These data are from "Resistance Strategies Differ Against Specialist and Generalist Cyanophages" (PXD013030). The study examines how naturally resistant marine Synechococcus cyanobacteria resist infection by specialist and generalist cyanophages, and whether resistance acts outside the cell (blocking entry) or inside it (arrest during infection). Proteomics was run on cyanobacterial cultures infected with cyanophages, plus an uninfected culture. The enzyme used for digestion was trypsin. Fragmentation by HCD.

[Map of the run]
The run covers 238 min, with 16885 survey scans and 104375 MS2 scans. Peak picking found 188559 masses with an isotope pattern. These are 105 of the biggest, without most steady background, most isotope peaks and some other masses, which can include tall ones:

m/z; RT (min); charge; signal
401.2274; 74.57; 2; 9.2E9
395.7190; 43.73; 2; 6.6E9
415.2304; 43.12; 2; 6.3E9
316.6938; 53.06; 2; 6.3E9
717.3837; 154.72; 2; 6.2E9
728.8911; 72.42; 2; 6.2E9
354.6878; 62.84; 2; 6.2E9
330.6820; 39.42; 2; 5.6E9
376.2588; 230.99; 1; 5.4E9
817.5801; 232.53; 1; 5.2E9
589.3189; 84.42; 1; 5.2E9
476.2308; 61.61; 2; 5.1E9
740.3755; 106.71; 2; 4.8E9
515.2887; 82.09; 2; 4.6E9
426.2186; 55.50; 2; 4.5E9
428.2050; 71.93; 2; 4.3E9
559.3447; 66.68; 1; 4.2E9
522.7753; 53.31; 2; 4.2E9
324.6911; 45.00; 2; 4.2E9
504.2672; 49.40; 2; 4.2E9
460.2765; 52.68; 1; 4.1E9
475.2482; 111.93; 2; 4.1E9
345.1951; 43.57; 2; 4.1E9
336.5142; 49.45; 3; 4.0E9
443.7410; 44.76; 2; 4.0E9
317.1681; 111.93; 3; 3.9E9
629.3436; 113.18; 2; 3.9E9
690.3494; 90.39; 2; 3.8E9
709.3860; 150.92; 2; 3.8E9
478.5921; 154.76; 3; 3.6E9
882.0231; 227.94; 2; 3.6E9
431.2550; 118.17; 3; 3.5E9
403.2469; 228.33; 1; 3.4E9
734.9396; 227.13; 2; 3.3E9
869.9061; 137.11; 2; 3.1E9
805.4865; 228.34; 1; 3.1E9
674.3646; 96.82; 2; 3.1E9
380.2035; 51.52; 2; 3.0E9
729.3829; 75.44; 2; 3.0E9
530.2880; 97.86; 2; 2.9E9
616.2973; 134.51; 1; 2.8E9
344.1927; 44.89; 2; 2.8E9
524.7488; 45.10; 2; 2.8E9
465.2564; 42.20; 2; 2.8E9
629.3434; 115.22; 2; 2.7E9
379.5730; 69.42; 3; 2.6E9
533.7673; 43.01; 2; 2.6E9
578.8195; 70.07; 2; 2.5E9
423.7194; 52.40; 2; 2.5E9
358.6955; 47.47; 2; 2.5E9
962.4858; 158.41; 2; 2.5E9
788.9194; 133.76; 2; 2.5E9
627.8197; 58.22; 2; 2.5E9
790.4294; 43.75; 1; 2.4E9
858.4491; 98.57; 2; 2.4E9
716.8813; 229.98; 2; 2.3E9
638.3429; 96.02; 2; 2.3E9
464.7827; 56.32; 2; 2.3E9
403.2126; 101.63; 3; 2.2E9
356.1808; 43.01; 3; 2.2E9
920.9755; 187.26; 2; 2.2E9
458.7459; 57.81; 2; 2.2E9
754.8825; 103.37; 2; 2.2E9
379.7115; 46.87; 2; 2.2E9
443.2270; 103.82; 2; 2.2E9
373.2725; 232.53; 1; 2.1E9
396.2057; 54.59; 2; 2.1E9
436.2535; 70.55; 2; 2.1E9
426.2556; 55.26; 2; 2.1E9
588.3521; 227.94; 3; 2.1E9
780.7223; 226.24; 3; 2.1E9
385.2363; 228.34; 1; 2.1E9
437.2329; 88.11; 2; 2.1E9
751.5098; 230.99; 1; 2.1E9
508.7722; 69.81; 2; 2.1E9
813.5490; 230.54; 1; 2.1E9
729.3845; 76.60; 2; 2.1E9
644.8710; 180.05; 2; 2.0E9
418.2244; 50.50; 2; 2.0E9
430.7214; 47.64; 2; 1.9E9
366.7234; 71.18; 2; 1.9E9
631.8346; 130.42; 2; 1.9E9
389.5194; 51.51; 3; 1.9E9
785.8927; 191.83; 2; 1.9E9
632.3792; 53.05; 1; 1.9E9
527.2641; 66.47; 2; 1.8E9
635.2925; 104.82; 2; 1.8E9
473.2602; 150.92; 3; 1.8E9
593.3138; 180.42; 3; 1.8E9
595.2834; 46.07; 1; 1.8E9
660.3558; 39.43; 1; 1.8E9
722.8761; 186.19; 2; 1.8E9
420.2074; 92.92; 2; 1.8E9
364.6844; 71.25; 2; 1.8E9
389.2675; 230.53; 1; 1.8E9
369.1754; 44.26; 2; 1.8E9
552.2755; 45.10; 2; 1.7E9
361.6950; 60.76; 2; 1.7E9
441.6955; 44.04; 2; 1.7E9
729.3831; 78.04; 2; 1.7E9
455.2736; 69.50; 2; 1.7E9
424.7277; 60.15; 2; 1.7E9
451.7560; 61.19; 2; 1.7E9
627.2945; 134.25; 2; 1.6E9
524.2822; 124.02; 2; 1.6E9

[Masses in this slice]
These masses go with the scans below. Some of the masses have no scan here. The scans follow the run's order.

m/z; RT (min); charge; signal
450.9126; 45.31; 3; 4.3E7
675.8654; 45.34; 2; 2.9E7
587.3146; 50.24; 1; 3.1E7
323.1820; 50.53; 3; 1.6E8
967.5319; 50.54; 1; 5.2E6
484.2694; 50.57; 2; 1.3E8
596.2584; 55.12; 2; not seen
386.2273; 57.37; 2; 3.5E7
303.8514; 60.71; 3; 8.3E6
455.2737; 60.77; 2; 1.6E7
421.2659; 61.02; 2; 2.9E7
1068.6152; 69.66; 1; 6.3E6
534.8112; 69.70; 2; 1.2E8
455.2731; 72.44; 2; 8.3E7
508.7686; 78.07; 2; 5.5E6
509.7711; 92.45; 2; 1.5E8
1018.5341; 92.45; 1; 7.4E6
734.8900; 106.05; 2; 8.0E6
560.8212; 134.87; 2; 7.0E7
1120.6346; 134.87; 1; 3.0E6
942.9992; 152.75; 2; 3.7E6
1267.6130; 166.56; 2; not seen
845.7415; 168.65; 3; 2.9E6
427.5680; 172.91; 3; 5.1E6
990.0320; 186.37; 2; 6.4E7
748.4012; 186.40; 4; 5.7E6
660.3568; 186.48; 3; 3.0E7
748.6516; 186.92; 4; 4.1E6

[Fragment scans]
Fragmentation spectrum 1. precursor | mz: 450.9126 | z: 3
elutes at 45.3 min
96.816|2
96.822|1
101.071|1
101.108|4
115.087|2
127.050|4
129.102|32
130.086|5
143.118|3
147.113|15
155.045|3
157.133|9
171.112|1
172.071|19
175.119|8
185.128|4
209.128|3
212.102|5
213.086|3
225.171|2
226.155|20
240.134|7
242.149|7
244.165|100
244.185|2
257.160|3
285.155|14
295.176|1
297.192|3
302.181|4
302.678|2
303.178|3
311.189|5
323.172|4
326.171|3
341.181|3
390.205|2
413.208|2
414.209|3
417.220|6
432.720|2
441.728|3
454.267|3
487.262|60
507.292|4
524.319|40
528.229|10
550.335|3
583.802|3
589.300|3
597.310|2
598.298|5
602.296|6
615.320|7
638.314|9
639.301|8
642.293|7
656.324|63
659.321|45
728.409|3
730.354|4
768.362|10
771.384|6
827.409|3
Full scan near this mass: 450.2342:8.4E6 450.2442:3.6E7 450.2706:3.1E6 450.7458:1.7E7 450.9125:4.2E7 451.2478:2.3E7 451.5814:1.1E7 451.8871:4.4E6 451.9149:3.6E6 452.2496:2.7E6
Proposed sequence: ALKPNPAGNANQR
Certainty: 99%
Competing matches: none
Fragment assignments: immonium Q at 101.071 | immonium K at 101.108 | a2 at 157.133 | y1 at 175.119 | b2 at 185.128 | b6-H2O++ at 302.181 | b6-NH3++ at 302.678 | y2 at 303.178 | b6++ at 311.189 | y8++ at 414.209 | y3 at 417.220 | b5-NH3 at 507.292 | b5 at 524.319 | y11++ at 583.802 | y5 at 602.296 | y6-NH3 at 642.293 | y6 at 659.321 | y7 at 730.354 | y8 at 827.409
Probable co-eluting peptide: KPDLSDPK/2 at m/z 450.24, with y1 at 147.113 | b2 at 226.155 | y2 at 244.165 | b3 at 341.181 | b4 at 454.267 | b6 at 656.324 | y7 at 771.384

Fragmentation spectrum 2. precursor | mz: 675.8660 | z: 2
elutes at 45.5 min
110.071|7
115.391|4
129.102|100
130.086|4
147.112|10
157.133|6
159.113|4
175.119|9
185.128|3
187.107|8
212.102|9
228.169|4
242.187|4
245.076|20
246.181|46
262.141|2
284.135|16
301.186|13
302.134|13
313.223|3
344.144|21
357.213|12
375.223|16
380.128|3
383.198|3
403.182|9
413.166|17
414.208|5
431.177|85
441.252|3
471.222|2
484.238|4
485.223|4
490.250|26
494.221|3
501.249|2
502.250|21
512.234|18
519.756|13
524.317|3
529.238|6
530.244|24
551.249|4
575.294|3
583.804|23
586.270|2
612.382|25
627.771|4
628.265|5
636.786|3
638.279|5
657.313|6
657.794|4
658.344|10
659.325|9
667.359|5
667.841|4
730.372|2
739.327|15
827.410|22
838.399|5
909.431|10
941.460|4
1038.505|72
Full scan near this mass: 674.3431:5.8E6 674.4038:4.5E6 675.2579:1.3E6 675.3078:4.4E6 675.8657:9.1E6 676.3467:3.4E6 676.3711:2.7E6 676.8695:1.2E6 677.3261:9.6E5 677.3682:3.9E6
Same neutral mass as scan 1, in a different charge state and at about the same time. The peaks in common include scan 1's b2, b5, y1, y6, y8, y8++ and y11++.
Proposed sequence: ALKPNPAGNANQR
Certainty: 99%
Competing matches: none
Fragment assignments: a2 at 157.133 | y1 at 175.119 | b2 at 185.128 | b3 at 313.223 | b8++ at 375.223 | y8++ at 414.208 | y10++ at 519.756 | b5 at 524.317 | y11-NH3++ at 575.294 | y11++ at 583.804 | y6 at 659.325 | p-NH3++ at 667.359 | y8 at 827.410 | y9 at 941.460 | y10 at 1038.505

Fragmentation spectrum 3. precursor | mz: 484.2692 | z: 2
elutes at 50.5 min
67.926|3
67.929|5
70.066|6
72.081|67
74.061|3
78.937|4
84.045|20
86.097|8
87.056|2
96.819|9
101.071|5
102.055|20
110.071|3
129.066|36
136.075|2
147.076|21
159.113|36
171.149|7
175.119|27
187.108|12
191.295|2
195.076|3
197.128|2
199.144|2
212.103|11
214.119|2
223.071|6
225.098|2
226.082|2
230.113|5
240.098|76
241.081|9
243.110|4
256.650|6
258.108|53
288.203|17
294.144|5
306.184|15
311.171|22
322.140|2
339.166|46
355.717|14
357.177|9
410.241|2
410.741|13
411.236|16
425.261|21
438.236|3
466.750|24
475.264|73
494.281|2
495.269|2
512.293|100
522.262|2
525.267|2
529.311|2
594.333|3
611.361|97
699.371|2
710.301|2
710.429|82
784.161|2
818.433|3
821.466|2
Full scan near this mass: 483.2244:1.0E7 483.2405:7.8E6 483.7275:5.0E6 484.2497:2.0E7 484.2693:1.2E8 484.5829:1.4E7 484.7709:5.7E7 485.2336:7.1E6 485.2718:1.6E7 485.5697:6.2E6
Proposed sequence: EQVVSHLR
Certainty: 99%
Competing matches: none
Fragment assignments: immonium V at 72.081 | immonium E-H2O at 84.045 | immonium L/I at 86.097 | immonium Q at 101.071 | a1 at 102.055 | immonium H at 110.071 | int VS-CO at 159.113 | int VV-CO at 171.149 | y1 at 175.119 | int VS at 187.108 | int VV at 199.144 | int SH at 225.098 | a2 at 230.113 | b2-H2O at 240.098 | b2-NH3 at 241.081 | y4++ at 256.650 | b2 at 258.108 | y2 at 288.203 | y5++ at 306.184 | b3-H2O at 339.166 | y6++ at 355.717 | b3 at 357.177 | y7-H2O++ at 410.741 | y7-NH3++ at 411.236 | y3 at 425.261 | b4-H2O at 438.236 | p-H2O++ at 475.264 | y4-H2O at 494.281 | y4-NH3 at 495.269 | y4 at 512.293 | b5-H2O at 525.267 | y5-NH3 at 594.333 | y5 at 611.361 | y6 at 710.429 | y7-NH3 at 821.466

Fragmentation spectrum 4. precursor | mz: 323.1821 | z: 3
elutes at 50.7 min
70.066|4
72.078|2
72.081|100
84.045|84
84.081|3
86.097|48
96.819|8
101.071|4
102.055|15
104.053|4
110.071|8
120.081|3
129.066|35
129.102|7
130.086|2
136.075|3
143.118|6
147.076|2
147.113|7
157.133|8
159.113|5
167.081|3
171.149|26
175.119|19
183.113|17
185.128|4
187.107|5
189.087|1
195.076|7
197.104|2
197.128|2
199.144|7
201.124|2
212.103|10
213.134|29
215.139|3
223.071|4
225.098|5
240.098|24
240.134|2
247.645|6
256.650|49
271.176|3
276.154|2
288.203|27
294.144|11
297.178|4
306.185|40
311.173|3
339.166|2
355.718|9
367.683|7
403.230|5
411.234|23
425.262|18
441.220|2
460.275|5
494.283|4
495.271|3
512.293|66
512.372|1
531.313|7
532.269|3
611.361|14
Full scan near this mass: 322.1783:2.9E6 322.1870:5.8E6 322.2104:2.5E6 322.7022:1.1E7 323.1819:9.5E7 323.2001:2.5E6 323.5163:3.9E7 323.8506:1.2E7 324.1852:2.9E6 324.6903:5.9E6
The same neutral mass as scan 3, in a different charge state and at about the same time. Shared peaks include that scan's y1, y2, y3, y4, y4++, y5, y5++ and y6++.
Proposed sequence: EQVVSHLR
Certainty: 99%
Competing matches: none
Fragment assignments: immonium V at 72.081 | immonium E-H2O at 84.045 | immonium L/I at 86.097 | immonium Q at 101.071 | a1 at 102.055 | immonium H at 110.071 | int VS-CO at 159.113 | int VV-CO at 171.149 | y1 at 175.119 | int VS at 187.107 | int SH-CO at 197.104 | int VV at 199.144 | y3++ at 213.134 | int SH at 225.098 | b2-H2O at 240.098 | y4-H2O++ at 247.645 | y4++ at 256.650 | y2-NH3 at 271.176 | y2 at 288.203 | y5-H2O++ at 297.178 | y5++ at 306.185 | b3-H2O at 339.166 | y6++ at 355.718 | y7-NH3++ at 411.234 | y3 at 425.262 | y4-H2O at 494.283 | y4-NH3 at 495.271 | y4 at 512.293 | y5 at 611.361

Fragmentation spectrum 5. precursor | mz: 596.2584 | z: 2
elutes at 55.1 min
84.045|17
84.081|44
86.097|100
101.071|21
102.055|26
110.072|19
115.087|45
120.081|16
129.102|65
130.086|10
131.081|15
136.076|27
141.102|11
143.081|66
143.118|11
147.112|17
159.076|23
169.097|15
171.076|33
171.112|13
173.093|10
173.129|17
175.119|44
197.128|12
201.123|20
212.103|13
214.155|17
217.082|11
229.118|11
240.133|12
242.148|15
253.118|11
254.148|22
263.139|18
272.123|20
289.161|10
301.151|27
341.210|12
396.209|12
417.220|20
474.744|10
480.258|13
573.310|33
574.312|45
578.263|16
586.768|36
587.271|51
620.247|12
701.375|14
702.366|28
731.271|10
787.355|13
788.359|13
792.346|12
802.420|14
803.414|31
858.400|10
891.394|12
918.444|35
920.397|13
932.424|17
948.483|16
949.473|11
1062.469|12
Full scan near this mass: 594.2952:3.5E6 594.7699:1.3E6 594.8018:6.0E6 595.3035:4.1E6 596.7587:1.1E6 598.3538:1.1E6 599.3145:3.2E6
Proposed sequence: no reliable match

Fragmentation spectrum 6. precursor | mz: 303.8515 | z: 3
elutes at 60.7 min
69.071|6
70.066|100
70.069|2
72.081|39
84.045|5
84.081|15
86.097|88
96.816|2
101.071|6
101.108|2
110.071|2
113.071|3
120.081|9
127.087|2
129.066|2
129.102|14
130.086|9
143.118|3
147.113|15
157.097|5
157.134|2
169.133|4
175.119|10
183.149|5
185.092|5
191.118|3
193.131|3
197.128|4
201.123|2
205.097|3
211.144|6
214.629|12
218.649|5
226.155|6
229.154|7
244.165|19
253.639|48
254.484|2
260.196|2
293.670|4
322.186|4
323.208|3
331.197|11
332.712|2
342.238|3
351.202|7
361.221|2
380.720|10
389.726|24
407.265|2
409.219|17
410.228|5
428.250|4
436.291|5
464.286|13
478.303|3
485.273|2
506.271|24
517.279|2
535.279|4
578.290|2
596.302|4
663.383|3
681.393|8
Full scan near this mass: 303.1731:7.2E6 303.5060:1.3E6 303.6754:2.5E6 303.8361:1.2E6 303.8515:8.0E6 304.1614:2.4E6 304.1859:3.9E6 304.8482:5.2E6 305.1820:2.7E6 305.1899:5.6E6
Proposed sequence: IPLTGPSPK
Certainty: 99%
Competing matches: none
Fragment assignments: immonium P at 70.066 | immonium K-NH3 at 84.081 | immonium L/I at 86.097 | immonium K at 101.108 | y1-H2O at 129.102 | y1-NH3 at 130.086 | y1 at 147.113 | y3-H2O++ at 157.097 | a2 at 183.149 | int PS at 185.092 | b2-H2O at 193.131 | b2 at 211.144 | y4++ at 214.629 | y2-H2O at 226.155 | y2 at 244.165 | y3 at 331.197 | y8-H2O++ at 389.726 | b4-H2O at 407.265 | y4 at 428.250 | b5-H2O at 464.286 | y5 at 485.273 | y7-H2O at 681.393

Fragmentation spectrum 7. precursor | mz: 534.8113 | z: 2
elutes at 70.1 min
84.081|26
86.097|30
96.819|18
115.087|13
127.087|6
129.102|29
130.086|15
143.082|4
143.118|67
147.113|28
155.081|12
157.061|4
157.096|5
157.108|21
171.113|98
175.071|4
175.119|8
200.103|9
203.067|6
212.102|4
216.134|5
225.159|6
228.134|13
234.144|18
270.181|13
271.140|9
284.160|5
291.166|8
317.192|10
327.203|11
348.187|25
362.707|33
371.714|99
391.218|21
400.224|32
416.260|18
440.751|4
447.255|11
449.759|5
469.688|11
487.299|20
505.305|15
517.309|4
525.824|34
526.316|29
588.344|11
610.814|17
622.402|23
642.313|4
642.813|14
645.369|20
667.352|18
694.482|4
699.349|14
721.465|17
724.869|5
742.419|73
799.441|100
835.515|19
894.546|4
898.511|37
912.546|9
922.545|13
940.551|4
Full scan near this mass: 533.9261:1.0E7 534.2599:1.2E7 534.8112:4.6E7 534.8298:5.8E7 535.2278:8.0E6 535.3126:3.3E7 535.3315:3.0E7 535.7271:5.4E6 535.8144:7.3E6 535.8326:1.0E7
Proposed sequence: AVVGPGTAVAAR
Certainty: 99%
Competing matches: none
Fragment assignments: int AA-CO at 115.087 | int GP-CO at 127.087 | int VG-CO at 129.102 | int AA at 143.082 | a2 at 143.118 | int GP at 155.081 | int VG at 157.096 | y1-H2O at 157.108 | b2 at 171.113 | y1 at 175.119 | int GPG at 212.102 | b3 at 270.181 | y3 at 317.192 | b4 at 327.203 | y8-H2O++ at 362.707 | y8++ at 371.714 | y9-H2O++ at 391.218 | y9++ at 400.224 | y4 at 416.260 | y10-H2O++ at 440.751 | y10++ at 449.759 | y5 at 487.299 | y6 at 588.344 | y7 at 645.369 | y8 at 742.419 | y9 at 799.441 | y10 at 898.511
Probable co-eluting peptide: RPLAAIVGGSK/2 at m/z 534.83, with y1 at 147.113 | y2 at 234.144 | y3 at 291.166 | y4 at 348.187 | y5 at 447.255 | b6 at 622.402 | b9 at 835.515 | y10 at 912.546 | b10 at 922.545

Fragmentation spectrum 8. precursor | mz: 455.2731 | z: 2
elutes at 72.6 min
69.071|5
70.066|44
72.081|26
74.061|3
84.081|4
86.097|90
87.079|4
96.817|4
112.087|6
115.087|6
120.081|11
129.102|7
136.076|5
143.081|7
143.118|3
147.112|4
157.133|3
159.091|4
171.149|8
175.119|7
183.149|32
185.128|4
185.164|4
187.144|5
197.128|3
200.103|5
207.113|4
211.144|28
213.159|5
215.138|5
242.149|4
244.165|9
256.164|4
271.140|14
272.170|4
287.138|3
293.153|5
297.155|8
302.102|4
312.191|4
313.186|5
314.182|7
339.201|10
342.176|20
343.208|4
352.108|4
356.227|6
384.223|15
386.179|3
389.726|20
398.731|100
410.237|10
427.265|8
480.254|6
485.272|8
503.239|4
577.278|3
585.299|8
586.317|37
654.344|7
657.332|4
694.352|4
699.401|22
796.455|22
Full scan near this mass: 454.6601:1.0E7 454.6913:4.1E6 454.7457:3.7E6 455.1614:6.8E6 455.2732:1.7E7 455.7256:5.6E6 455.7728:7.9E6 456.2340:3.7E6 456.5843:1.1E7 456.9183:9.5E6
The same neutral mass as scan 6, at another charge, but 12 min later. Shared peaks include scan 6's b2, y1, y2 and y5.
Proposed sequence: IPLTGPSPK
Certainty: 99%
Competing matches: none
Fragment assignments: immonium P at 70.066 | immonium T at 74.061 | immonium K-NH3 at 84.081 | immonium L/I at 86.097 | y1-H2O at 129.102 | y1 at 147.112 | a2 at 183.149 | int LT-CO at 187.144 | int LT-H2O at 197.128 | b2 at 211.144 | int LT at 215.138 | y2 at 244.165 | int PLT at 312.191 | y3-H2O at 313.186 | y8-H2O++ at 389.726 | y8++ at 398.731 | y4-H2O at 410.237 | y5 at 485.272 | y6 at 586.317 | y7 at 699.401 | y8 at 796.455

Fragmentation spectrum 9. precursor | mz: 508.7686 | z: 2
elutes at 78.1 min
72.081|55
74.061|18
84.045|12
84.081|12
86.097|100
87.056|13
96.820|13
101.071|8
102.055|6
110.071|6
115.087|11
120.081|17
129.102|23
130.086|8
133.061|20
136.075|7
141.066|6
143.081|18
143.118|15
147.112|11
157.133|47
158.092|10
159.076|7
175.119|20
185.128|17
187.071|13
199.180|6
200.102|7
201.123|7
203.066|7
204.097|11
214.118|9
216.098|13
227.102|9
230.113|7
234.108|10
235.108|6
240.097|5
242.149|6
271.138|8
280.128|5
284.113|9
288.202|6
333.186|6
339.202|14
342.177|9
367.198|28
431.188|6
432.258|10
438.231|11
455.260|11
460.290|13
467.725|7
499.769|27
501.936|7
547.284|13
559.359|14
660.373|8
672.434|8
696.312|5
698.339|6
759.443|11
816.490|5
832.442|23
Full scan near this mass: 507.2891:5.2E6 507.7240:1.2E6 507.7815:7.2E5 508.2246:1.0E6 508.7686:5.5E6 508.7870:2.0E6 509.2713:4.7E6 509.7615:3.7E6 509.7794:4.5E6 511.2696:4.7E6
Proposed sequence: QEVLDVASR
Certainty: 90%
Competing matches: none
Fragment assignments: immonium V at 72.081 | immonium E-H2O at 84.045 | immonium L/I at 86.097 | a1 at 101.071 | immonium E at 102.055 | y1-NH3 at 158.092 | y1 at 175.119 | a2 at 230.113 | b2-H2O at 240.097 | y3 at 333.186 | y4 at 432.258 | p-H2O++ at 499.769 | y5 at 547.284 | y6 at 660.373 | y7 at 759.443

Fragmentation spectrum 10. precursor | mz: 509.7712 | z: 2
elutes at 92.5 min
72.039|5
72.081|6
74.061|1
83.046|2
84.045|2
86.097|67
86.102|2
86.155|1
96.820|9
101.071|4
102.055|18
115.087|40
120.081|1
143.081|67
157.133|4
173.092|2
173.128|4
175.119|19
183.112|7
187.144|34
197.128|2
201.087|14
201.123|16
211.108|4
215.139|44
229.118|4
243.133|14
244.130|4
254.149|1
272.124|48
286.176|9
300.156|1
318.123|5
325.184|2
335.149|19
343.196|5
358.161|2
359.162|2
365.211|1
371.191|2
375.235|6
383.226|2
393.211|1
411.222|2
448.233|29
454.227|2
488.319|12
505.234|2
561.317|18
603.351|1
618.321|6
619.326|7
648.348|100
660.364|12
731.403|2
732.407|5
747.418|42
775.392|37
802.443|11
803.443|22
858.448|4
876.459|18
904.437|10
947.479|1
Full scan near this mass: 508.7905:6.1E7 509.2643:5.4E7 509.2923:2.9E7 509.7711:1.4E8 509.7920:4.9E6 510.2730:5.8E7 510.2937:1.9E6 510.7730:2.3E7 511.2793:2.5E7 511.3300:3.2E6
Proposed sequence: AAEVSLIC[Carbamidomethyl]R
Certainty: 99%
Competing matches: none
Fragment assignments: immonium V at 72.081 | immonium E-H2O at 84.045 | immonium L/I at 86.097 | immonium E at 102.055 | a2 at 115.087 | b2 at 143.081 | int AE-CO at 173.092 | int SL-CO at 173.128 | y1 at 175.119 | int SL-H2O at 183.112 | int AE at 201.087 | int SL at 201.123 | int EV-H2O at 211.108 | int EV at 229.118 | a3 at 244.130 | b3 at 272.124 | int AEV at 300.156 | y2-NH3 at 318.123 | y2 at 335.149 | a4 at 343.196 | b4 at 371.191 | y3 at 448.233 | y4 at 561.317 | y5 at 648.348 | y6 at 747.418 | y7-H2O at 858.448 | y7 at 876.459

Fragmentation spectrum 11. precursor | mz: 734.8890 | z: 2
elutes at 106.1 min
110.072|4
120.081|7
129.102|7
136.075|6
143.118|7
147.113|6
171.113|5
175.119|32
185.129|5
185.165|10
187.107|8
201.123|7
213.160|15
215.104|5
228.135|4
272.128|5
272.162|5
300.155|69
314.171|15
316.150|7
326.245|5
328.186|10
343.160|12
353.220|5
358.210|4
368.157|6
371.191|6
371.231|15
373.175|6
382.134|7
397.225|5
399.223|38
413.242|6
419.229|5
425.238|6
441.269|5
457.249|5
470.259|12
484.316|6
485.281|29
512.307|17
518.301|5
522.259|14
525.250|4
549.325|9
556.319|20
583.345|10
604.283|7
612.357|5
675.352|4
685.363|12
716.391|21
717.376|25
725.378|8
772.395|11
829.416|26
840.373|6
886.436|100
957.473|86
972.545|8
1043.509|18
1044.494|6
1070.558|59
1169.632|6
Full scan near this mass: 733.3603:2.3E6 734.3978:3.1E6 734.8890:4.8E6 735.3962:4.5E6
Proposed sequence: ADLVLAGGSEAPVNR
Certainty: 99%
Competing matches: none
Fragment assignments: y1 at 175.119 | int LA at 185.129 | int LV-CO at 185.165 | int LV at 213.160 | a3 at 272.162 | b3 at 300.155 | int LVL at 326.245 | int DLV at 328.186 | a4 at 371.231 | b4 at 399.223 | int DLVL at 441.269 | a5 at 484.316 | y4 at 485.281 | b5 at 512.307 | y5 at 556.319 | b6 at 583.345 | y6 at 685.363 | y7 at 772.395 | y8 at 829.416 | y9 at 886.436 | y10 at 957.473 | y11 at 1070.558 | y12 at 1169.632

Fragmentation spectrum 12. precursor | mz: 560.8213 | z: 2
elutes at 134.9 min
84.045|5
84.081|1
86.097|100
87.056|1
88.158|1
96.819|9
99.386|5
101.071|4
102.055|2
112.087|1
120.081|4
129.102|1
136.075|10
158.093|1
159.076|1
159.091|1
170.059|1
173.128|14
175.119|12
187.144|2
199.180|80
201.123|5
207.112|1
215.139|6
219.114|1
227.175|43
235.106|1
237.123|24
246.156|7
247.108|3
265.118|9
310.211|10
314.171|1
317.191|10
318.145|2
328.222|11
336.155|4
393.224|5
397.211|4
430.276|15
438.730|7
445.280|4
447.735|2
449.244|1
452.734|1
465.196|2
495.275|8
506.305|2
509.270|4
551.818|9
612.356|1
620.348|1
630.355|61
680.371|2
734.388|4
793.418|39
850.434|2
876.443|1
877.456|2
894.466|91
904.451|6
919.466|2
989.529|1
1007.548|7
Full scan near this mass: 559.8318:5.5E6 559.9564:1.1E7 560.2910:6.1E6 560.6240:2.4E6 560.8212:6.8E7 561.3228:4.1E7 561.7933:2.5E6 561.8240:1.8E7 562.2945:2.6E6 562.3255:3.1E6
Proposed sequence: LLTYAELAAR
Certainty: 99%
Competing matches: none
Fragment assignments: immonium E-H2O at 84.045 | immonium L/I at 86.097 | immonium E at 102.055 | immonium R-NH3 at 112.087 | immonium Y at 136.075 | y1-NH3 at 158.093 | y1 at 175.119 | int LT-CO at 187.144 | a2 at 199.180 | int YA-CO at 207.112 | int LT at 215.139 | b2 at 227.175 | int YA at 235.106 | int TY-CO at 237.123 | y2 at 246.156 | int TY-H2O at 247.108 | int TY at 265.118 | b3-H2O at 310.211 | int AEL at 314.171 | y3 at 317.191 | int TYA-H2O at 318.145 | b3 at 328.222 | int TYA at 336.155 | y7++ at 397.211 | y4 at 430.276 | y8-H2O++ at 438.730 | y8++ at 447.735 | int TYAE at 465.196 | y9-H2O++ at 495.275 | p-H2O++ at 551.818 | y6 at 630.355 | y7 at 793.418 | y8 at 894.466 | y9 at 1007.548

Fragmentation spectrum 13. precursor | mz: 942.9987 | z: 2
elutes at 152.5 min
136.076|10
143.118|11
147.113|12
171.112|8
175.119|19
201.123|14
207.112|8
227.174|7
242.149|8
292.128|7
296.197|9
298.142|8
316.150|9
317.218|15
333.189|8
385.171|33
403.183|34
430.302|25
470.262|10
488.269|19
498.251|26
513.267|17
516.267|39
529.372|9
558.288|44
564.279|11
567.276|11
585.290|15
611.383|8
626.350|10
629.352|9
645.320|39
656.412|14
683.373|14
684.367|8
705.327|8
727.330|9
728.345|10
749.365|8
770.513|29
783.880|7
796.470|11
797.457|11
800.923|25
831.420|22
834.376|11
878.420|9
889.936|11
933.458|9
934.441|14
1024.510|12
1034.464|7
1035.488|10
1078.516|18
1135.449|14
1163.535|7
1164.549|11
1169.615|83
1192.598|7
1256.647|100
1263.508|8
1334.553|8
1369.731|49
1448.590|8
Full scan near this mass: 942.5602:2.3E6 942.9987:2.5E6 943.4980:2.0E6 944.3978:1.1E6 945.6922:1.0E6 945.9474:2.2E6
Proposed sequence: ISDSIISPLQSVSPGGAEK
Certainty: 99%
Competing matches: none
Fragment assignments: y1 at 147.113 | b2 at 201.123 | int II at 227.174 | int LQ at 242.149 | b3-H2O at 298.142 | b3 at 316.150 | b4-H2O at 385.171 | b4 at 403.183 | a5 at 488.269 | b5-H2O at 498.251 | b5 at 516.267 | y6 at 558.288 | b6 at 629.352 | y7 at 645.320 | y9 at 831.420 | y12 at 1169.615 | y13 at 1256.647 | y14 at 1369.731

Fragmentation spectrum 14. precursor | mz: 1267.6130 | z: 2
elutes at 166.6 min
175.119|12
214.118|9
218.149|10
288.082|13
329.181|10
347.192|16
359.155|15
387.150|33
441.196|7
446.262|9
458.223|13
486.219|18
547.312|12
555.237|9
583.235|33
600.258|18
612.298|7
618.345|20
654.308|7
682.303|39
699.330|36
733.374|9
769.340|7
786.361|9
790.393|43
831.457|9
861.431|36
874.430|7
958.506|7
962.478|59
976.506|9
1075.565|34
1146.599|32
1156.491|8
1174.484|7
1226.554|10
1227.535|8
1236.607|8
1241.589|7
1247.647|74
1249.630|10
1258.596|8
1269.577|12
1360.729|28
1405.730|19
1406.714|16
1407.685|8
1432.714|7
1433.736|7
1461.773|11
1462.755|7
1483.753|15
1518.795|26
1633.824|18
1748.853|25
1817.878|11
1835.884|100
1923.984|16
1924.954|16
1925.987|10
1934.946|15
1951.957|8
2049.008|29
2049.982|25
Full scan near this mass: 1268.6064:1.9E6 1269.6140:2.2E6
Proposed sequence: GDDVVNVSDDGTITALTAGDATVEAK
Certainty: 99%
Competing matches: none
Fragment assignments: int VN at 214.118 | y2 at 218.149 | b3 at 288.082 | y3-H2O at 329.181 | y3 at 347.192 | a4 at 359.155 | b4 at 387.150 | y4 at 446.262 | a5 at 458.223 | b5 at 486.219 | y5 at 547.312 | b6-NH3 at 583.235 | b6 at 600.258 | y6 at 618.345 | b7-NH3 at 682.303 | b7 at 699.330 | y7 at 733.374 | b8-NH3 at 769.340 | b8 at 786.361 | y8 at 790.393 | y9 at 861.431 | y10 at 962.478 | y11 at 1075.565 | y12 at 1146.599 | b12 at 1174.484 | y13 at 1247.647 | p-H2O++ at 1258.596 | y14 at 1360.729 | y15 at 1461.773 | y16 at 1518.795 | y17 at 1633.824 | y18 at 1748.853 | y19-H2O at 1817.878 | y19 at 1835.884 | y20 at 1934.946 | y21 at 2049.008

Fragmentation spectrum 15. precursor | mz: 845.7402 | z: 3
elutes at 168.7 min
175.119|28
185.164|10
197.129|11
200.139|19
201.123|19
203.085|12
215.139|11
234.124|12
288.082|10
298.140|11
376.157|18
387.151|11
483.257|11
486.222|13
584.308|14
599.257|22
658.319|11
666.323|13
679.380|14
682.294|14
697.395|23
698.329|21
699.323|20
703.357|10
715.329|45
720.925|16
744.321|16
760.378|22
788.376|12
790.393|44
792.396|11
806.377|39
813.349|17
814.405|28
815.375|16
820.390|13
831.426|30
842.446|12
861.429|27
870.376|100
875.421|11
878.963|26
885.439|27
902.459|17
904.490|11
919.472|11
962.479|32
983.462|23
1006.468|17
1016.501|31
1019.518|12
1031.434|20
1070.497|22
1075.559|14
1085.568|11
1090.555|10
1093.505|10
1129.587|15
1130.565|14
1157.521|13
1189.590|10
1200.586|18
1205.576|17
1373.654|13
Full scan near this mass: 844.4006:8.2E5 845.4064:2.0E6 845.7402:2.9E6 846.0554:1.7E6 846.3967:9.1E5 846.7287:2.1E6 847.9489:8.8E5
Proposed sequence: GDDVVNVSDDGTITALTAGDATVEAK with an M+1 precursor
Certainty: 90%
Competing matches: none
Fragment assignments: y2-H2O at 200.139 | y2-NH3 at 201.123 | b3 at 288.082 | b4 at 387.151 | b5 at 486.222 | b7 at 699.323 | y8 at 790.393 | y9 at 861.429 | y10 at 962.479 | y11 at 1075.559

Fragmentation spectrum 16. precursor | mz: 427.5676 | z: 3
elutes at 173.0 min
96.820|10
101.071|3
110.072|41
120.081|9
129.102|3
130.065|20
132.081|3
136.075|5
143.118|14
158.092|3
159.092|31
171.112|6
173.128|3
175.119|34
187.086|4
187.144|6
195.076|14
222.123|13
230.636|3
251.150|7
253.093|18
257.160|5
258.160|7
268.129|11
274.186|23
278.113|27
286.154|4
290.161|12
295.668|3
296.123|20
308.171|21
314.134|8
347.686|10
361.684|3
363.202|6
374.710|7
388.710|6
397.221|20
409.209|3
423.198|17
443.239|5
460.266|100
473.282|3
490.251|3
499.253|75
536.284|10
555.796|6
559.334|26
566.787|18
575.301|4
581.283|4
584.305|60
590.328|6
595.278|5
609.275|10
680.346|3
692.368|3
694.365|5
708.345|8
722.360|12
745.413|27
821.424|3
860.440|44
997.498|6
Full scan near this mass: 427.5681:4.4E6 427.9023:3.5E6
Proposed sequence: IGLHDWVWVR
Certainty: 99%
Competing matches: none
Fragment assignments: immonium H at 110.072 | a2 at 143.118 | y1-NH3 at 158.092 | immonium W at 159.092 | b2 at 171.112 | y1 at 175.119 | y3-NH3++ at 222.123 | y3++ at 230.636 | int LH at 251.150 | int HD at 253.093 | y2-NH3 at 257.160 | int WV-CO at 258.160 | y2 at 274.186 | int WV at 286.154 | int GLH at 308.171 | b6++ at 361.684 | int GLHD at 423.198 | y3-NH3 at 443.239 | y3 at 460.266 | y7-H2O++ at 490.251 | y7++ at 499.253 | b5 at 536.284 | y8++ at 555.796 | y4 at 559.334 | y9-H2O++ at 575.301 | y9++ at 584.305 | a6 at 694.365 | b6 at 722.360 | y5 at 745.413 | b7 at 821.424 | y6 at 860.440 | y7 at 997.498

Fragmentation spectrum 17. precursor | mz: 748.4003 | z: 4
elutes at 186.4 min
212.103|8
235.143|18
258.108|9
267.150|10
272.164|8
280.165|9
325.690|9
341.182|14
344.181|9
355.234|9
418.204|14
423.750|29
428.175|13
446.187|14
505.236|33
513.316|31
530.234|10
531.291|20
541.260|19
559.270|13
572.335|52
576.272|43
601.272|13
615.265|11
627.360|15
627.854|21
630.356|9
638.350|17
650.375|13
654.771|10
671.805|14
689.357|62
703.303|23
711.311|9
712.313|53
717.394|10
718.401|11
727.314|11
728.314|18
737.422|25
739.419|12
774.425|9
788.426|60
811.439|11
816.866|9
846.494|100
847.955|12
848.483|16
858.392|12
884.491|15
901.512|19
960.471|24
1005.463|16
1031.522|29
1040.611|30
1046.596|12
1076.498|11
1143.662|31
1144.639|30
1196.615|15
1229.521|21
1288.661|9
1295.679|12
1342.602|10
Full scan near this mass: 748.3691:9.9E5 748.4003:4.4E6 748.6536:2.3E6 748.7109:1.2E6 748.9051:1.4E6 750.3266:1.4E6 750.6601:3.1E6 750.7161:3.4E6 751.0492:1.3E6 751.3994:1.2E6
Proposed sequence: SEQTLPDKPSIVFFEQPSIPVHPLQR with an M+1 precursor
Certainty: 90%
Competing matches: none
Fragment assignments: y5++ at 325.690 | int PDK at 341.182 | y7++ at 423.750 | b4-H2O at 428.175 | b4 at 446.187 | y4 at 513.316 | b5-H2O at 541.260 | b5 at 559.270 | y10++ at 572.335 | y11-H2O++ at 627.360 | y11-NH3++ at 627.854 | int PDKPSI at 638.350 | y5 at 650.375 | y13++ at 774.425 | y7 at 846.494 | y14++ at 847.955 | y10 at 1143.662 | b11 at 1196.615 | b12 at 1295.679

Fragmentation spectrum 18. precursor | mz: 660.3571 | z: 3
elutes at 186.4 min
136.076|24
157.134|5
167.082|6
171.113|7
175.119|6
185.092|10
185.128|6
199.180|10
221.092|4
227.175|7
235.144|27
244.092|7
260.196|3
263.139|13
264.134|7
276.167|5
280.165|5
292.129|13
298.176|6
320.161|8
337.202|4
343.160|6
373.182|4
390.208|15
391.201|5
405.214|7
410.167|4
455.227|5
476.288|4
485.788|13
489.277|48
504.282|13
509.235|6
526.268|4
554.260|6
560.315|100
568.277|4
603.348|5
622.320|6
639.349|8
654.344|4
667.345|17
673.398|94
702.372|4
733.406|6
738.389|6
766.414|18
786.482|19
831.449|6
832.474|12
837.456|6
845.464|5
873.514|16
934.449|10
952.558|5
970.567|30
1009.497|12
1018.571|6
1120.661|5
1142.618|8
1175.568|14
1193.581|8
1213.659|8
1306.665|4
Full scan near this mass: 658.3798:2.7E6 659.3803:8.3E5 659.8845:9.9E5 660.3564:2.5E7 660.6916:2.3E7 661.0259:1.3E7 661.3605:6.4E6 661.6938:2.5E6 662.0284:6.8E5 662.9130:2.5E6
Proposed sequence: YVGYALVAGDPSILAVNTR
Certainty: 99%
Competing matches: none
Fragment assignments: immonium Y at 136.076 | int AL-CO at 157.134 | int PS-H2O at 167.082 | int VA at 171.113 | y1 at 175.119 | int PS at 185.092 | int AL at 185.128 | int IL-CO at 199.180 | int GY at 221.092 | int IL at 227.175 | a2 at 235.144 | int AGD at 244.092 | b2 at 263.139 | y2 at 276.167 | int PSI-H2O at 280.165 | int GYA at 292.129 | int PSI at 298.176 | b3 at 320.161 | y6++ at 337.202 | int VAGD at 343.160 | y3-NH3 at 373.182 | y3 at 390.208 | int GYAL at 405.214 | y9++ at 485.788 | y4 at 489.277 | a5 at 526.268 | b5 at 554.260 | y5 at 560.315 | a6 at 639.349 | b6 at 667.345 | y6 at 673.398 | b7 at 766.414 | y7 at 786.482 | b8 at 837.456 | y8 at 873.514 | y9-H2O at 952.558 | y9 at 970.567 | b10 at 1009.497 | y11 at 1142.618 | b12-H2O at 1175.568 | b12 at 1193.581 | y12 at 1213.659 | b13 at 1306.665

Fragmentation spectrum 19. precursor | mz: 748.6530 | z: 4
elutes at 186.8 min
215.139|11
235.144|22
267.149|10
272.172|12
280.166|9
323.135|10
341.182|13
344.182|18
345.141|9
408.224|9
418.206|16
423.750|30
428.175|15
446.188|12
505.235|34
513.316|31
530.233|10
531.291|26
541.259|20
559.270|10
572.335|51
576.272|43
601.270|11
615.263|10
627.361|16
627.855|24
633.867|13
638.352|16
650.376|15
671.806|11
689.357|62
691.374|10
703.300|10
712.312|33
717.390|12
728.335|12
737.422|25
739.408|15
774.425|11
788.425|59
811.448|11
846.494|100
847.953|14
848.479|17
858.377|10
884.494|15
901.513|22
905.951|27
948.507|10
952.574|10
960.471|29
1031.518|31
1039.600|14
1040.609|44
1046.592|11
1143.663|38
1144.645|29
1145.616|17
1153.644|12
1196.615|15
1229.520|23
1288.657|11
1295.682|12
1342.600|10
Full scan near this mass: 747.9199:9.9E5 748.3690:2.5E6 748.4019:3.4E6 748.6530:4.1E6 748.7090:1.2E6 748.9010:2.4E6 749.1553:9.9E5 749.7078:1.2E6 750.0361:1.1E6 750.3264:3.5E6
Proposed sequence: SEQTLPDKPSIVFFEQPSIPVHPLQR with an M+2 precursor
Certainty: 90%
Competing matches: none
Fragment assignments: int PDK at 341.182 | b3 at 345.141 | y7++ at 423.750 | b4-H2O at 428.175 | b4 at 446.188 | y4 at 513.316 | b5-H2O at 541.259 | b5 at 559.270 | y10++ at 572.335 | y11-H2O++ at 627.361 | y11-NH3++ at 627.855 | int PDKPSI at 638.352 | y5 at 650.376 | y13++ at 774.425 | y7 at 846.494 | y14++ at 847.953 | y10 at 1143.663 | b11 at 1196.615 | b12 at 1295.682

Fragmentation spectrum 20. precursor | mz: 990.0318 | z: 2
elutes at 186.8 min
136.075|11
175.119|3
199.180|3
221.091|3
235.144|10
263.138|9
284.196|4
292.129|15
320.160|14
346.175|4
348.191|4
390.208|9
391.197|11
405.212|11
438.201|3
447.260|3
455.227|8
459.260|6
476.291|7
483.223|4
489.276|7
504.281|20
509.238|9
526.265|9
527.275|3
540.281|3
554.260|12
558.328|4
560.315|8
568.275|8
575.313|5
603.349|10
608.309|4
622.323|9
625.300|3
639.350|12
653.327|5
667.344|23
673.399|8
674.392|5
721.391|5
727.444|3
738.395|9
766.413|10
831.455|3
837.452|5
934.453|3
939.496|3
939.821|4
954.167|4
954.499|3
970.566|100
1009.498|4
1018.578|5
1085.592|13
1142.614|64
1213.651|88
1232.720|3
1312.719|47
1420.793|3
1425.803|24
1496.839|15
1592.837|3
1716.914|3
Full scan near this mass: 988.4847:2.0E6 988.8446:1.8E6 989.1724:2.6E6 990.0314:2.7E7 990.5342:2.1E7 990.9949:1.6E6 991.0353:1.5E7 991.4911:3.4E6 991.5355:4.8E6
Same neutral mass as scan 18, in a different charge state and at about the same time. The peaks in common include that scan's y1, y3, y4, y5, y6, y9, y11 and y12.
Proposed sequence: YVGYALVAGDPSILAVNTR
Certainty: 99%
Competing matches: none
Fragment assignments: immonium Y at 136.075 | y1 at 175.119 | int GY at 221.091 | a2 at 235.144 | b2 at 263.138 | int ALV at 284.196 | int GYA at 292.129 | b3 at 320.160 | int YAL at 348.191 | y3 at 390.208 | int VGYA at 391.197 | int GYAL at 405.212 | int YALV at 447.260 | a4 at 455.227 | b4 at 483.223 | y4 at 489.276 | a5 at 526.265 | b5 at 554.260 | y5 at 560.315 | a6 at 639.350 | b6 at 667.344 | y6 at 673.399 | b7 at 766.413 | b8 at 837.452 | y9 at 970.566 | b10 at 1009.498 | y10 at 1085.592 | y11 at 1142.614 | y12 at 1213.651 | y13 at 1312.719 | y14 at 1425.803 | y15 at 1496.839 | y17 at 1716.914

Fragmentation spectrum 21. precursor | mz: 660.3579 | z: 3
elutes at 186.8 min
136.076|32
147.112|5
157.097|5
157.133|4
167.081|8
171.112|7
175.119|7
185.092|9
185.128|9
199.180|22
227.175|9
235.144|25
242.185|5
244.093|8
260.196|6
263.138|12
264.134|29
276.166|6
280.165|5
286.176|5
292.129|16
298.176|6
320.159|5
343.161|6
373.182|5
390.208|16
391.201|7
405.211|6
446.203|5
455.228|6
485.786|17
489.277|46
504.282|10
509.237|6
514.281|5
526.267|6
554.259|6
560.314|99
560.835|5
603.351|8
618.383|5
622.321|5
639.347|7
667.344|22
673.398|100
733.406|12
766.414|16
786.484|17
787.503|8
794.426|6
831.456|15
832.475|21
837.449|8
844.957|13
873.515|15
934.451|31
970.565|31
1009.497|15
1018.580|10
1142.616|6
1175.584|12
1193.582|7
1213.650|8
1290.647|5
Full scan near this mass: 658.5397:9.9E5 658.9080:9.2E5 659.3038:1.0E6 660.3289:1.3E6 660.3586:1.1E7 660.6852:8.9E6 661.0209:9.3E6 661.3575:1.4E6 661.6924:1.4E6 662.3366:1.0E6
The same precursor as scan 18 and at about the same time. The peaks in common include that scan's y5, y6, y7, y8, y9, y9++, y11 and y12.
Proposed sequence: YVGYALVAGDPSILAVNTR
Certainty: 99%
Competing matches: none
Fragment assignments: immonium Y at 136.076 | int VG at 157.097 | int AL-CO at 157.133 | int PS-H2O at 167.081 | int VA at 171.112 | y1 at 175.119 | int PS at 185.092 | int AL at 185.128 | int IL-CO at 199.180 | int IL at 227.175 | a2 at 235.144 | int AGD at 244.093 | b2 at 263.138 | y2 at 276.166 | int PSI-H2O at 280.165 | int GYA at 292.129 | int PSI at 298.176 | b3 at 320.159 | int VAGD at 343.161 | y3-NH3 at 373.182 | y3 at 390.208 | int GYAL at 405.211 | y9++ at 485.786 | y4 at 489.277 | a5 at 526.267 | b5 at 554.259 | y5 at 560.314 | a6 at 639.347 | b6 at 667.344 | y6 at 673.398 | b7 at 766.414 | y7 at 786.484 | b8 at 837.449 | y8 at 873.515 | y9 at 970.565 | b10 at 1009.497 | y11 at 1142.616 | b12 at 1193.582 | y12 at 1213.650

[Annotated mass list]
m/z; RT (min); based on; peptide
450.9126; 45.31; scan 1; ALKPNPAGNANQR
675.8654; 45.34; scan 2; ALKPNPAGNANQR
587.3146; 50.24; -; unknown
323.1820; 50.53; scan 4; EQVVSHLR
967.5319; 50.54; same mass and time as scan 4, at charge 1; EQVVSHLR
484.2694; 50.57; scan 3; EQVVSHLR
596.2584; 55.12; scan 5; unknown
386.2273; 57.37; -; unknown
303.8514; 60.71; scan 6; IPLTGPSPK
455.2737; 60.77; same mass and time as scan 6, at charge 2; IPLTGPSPK
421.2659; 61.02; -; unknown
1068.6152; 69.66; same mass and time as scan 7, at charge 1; AVVGPGTAVAAR
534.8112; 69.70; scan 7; AVVGPGTAVAAR
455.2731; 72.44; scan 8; IPLTGPSPK
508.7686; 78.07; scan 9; QEVLDVASR
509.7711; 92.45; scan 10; AAEVSLIC[Carbamidomethyl]R
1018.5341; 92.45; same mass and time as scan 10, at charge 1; AAEVSLIC[Carbamidomethyl]R
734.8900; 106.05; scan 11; ADLVLAGGSEAPVNR
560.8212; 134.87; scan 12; LLTYAELAAR
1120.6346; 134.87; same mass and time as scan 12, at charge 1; LLTYAELAAR
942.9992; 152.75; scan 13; ISDSIISPLQSVSPGGAEK
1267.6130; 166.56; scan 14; GDDVVNVSDDGTITALTAGDATVEAK
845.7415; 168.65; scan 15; GDDVVNVSDDGTITALTAGDATVEAK with an M+1 precursor
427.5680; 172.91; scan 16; IGLHDWVWVR
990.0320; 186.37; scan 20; YVGYALVAGDPSILAVNTR
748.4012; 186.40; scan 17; SEQTLPDKPSIVFFEQPSIPVHPLQR with an M+1 precursor
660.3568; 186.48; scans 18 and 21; YVGYALVAGDPSILAVNTR
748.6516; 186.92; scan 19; SEQTLPDKPSIVFFEQPSIPVHPLQR with an M+2 precursor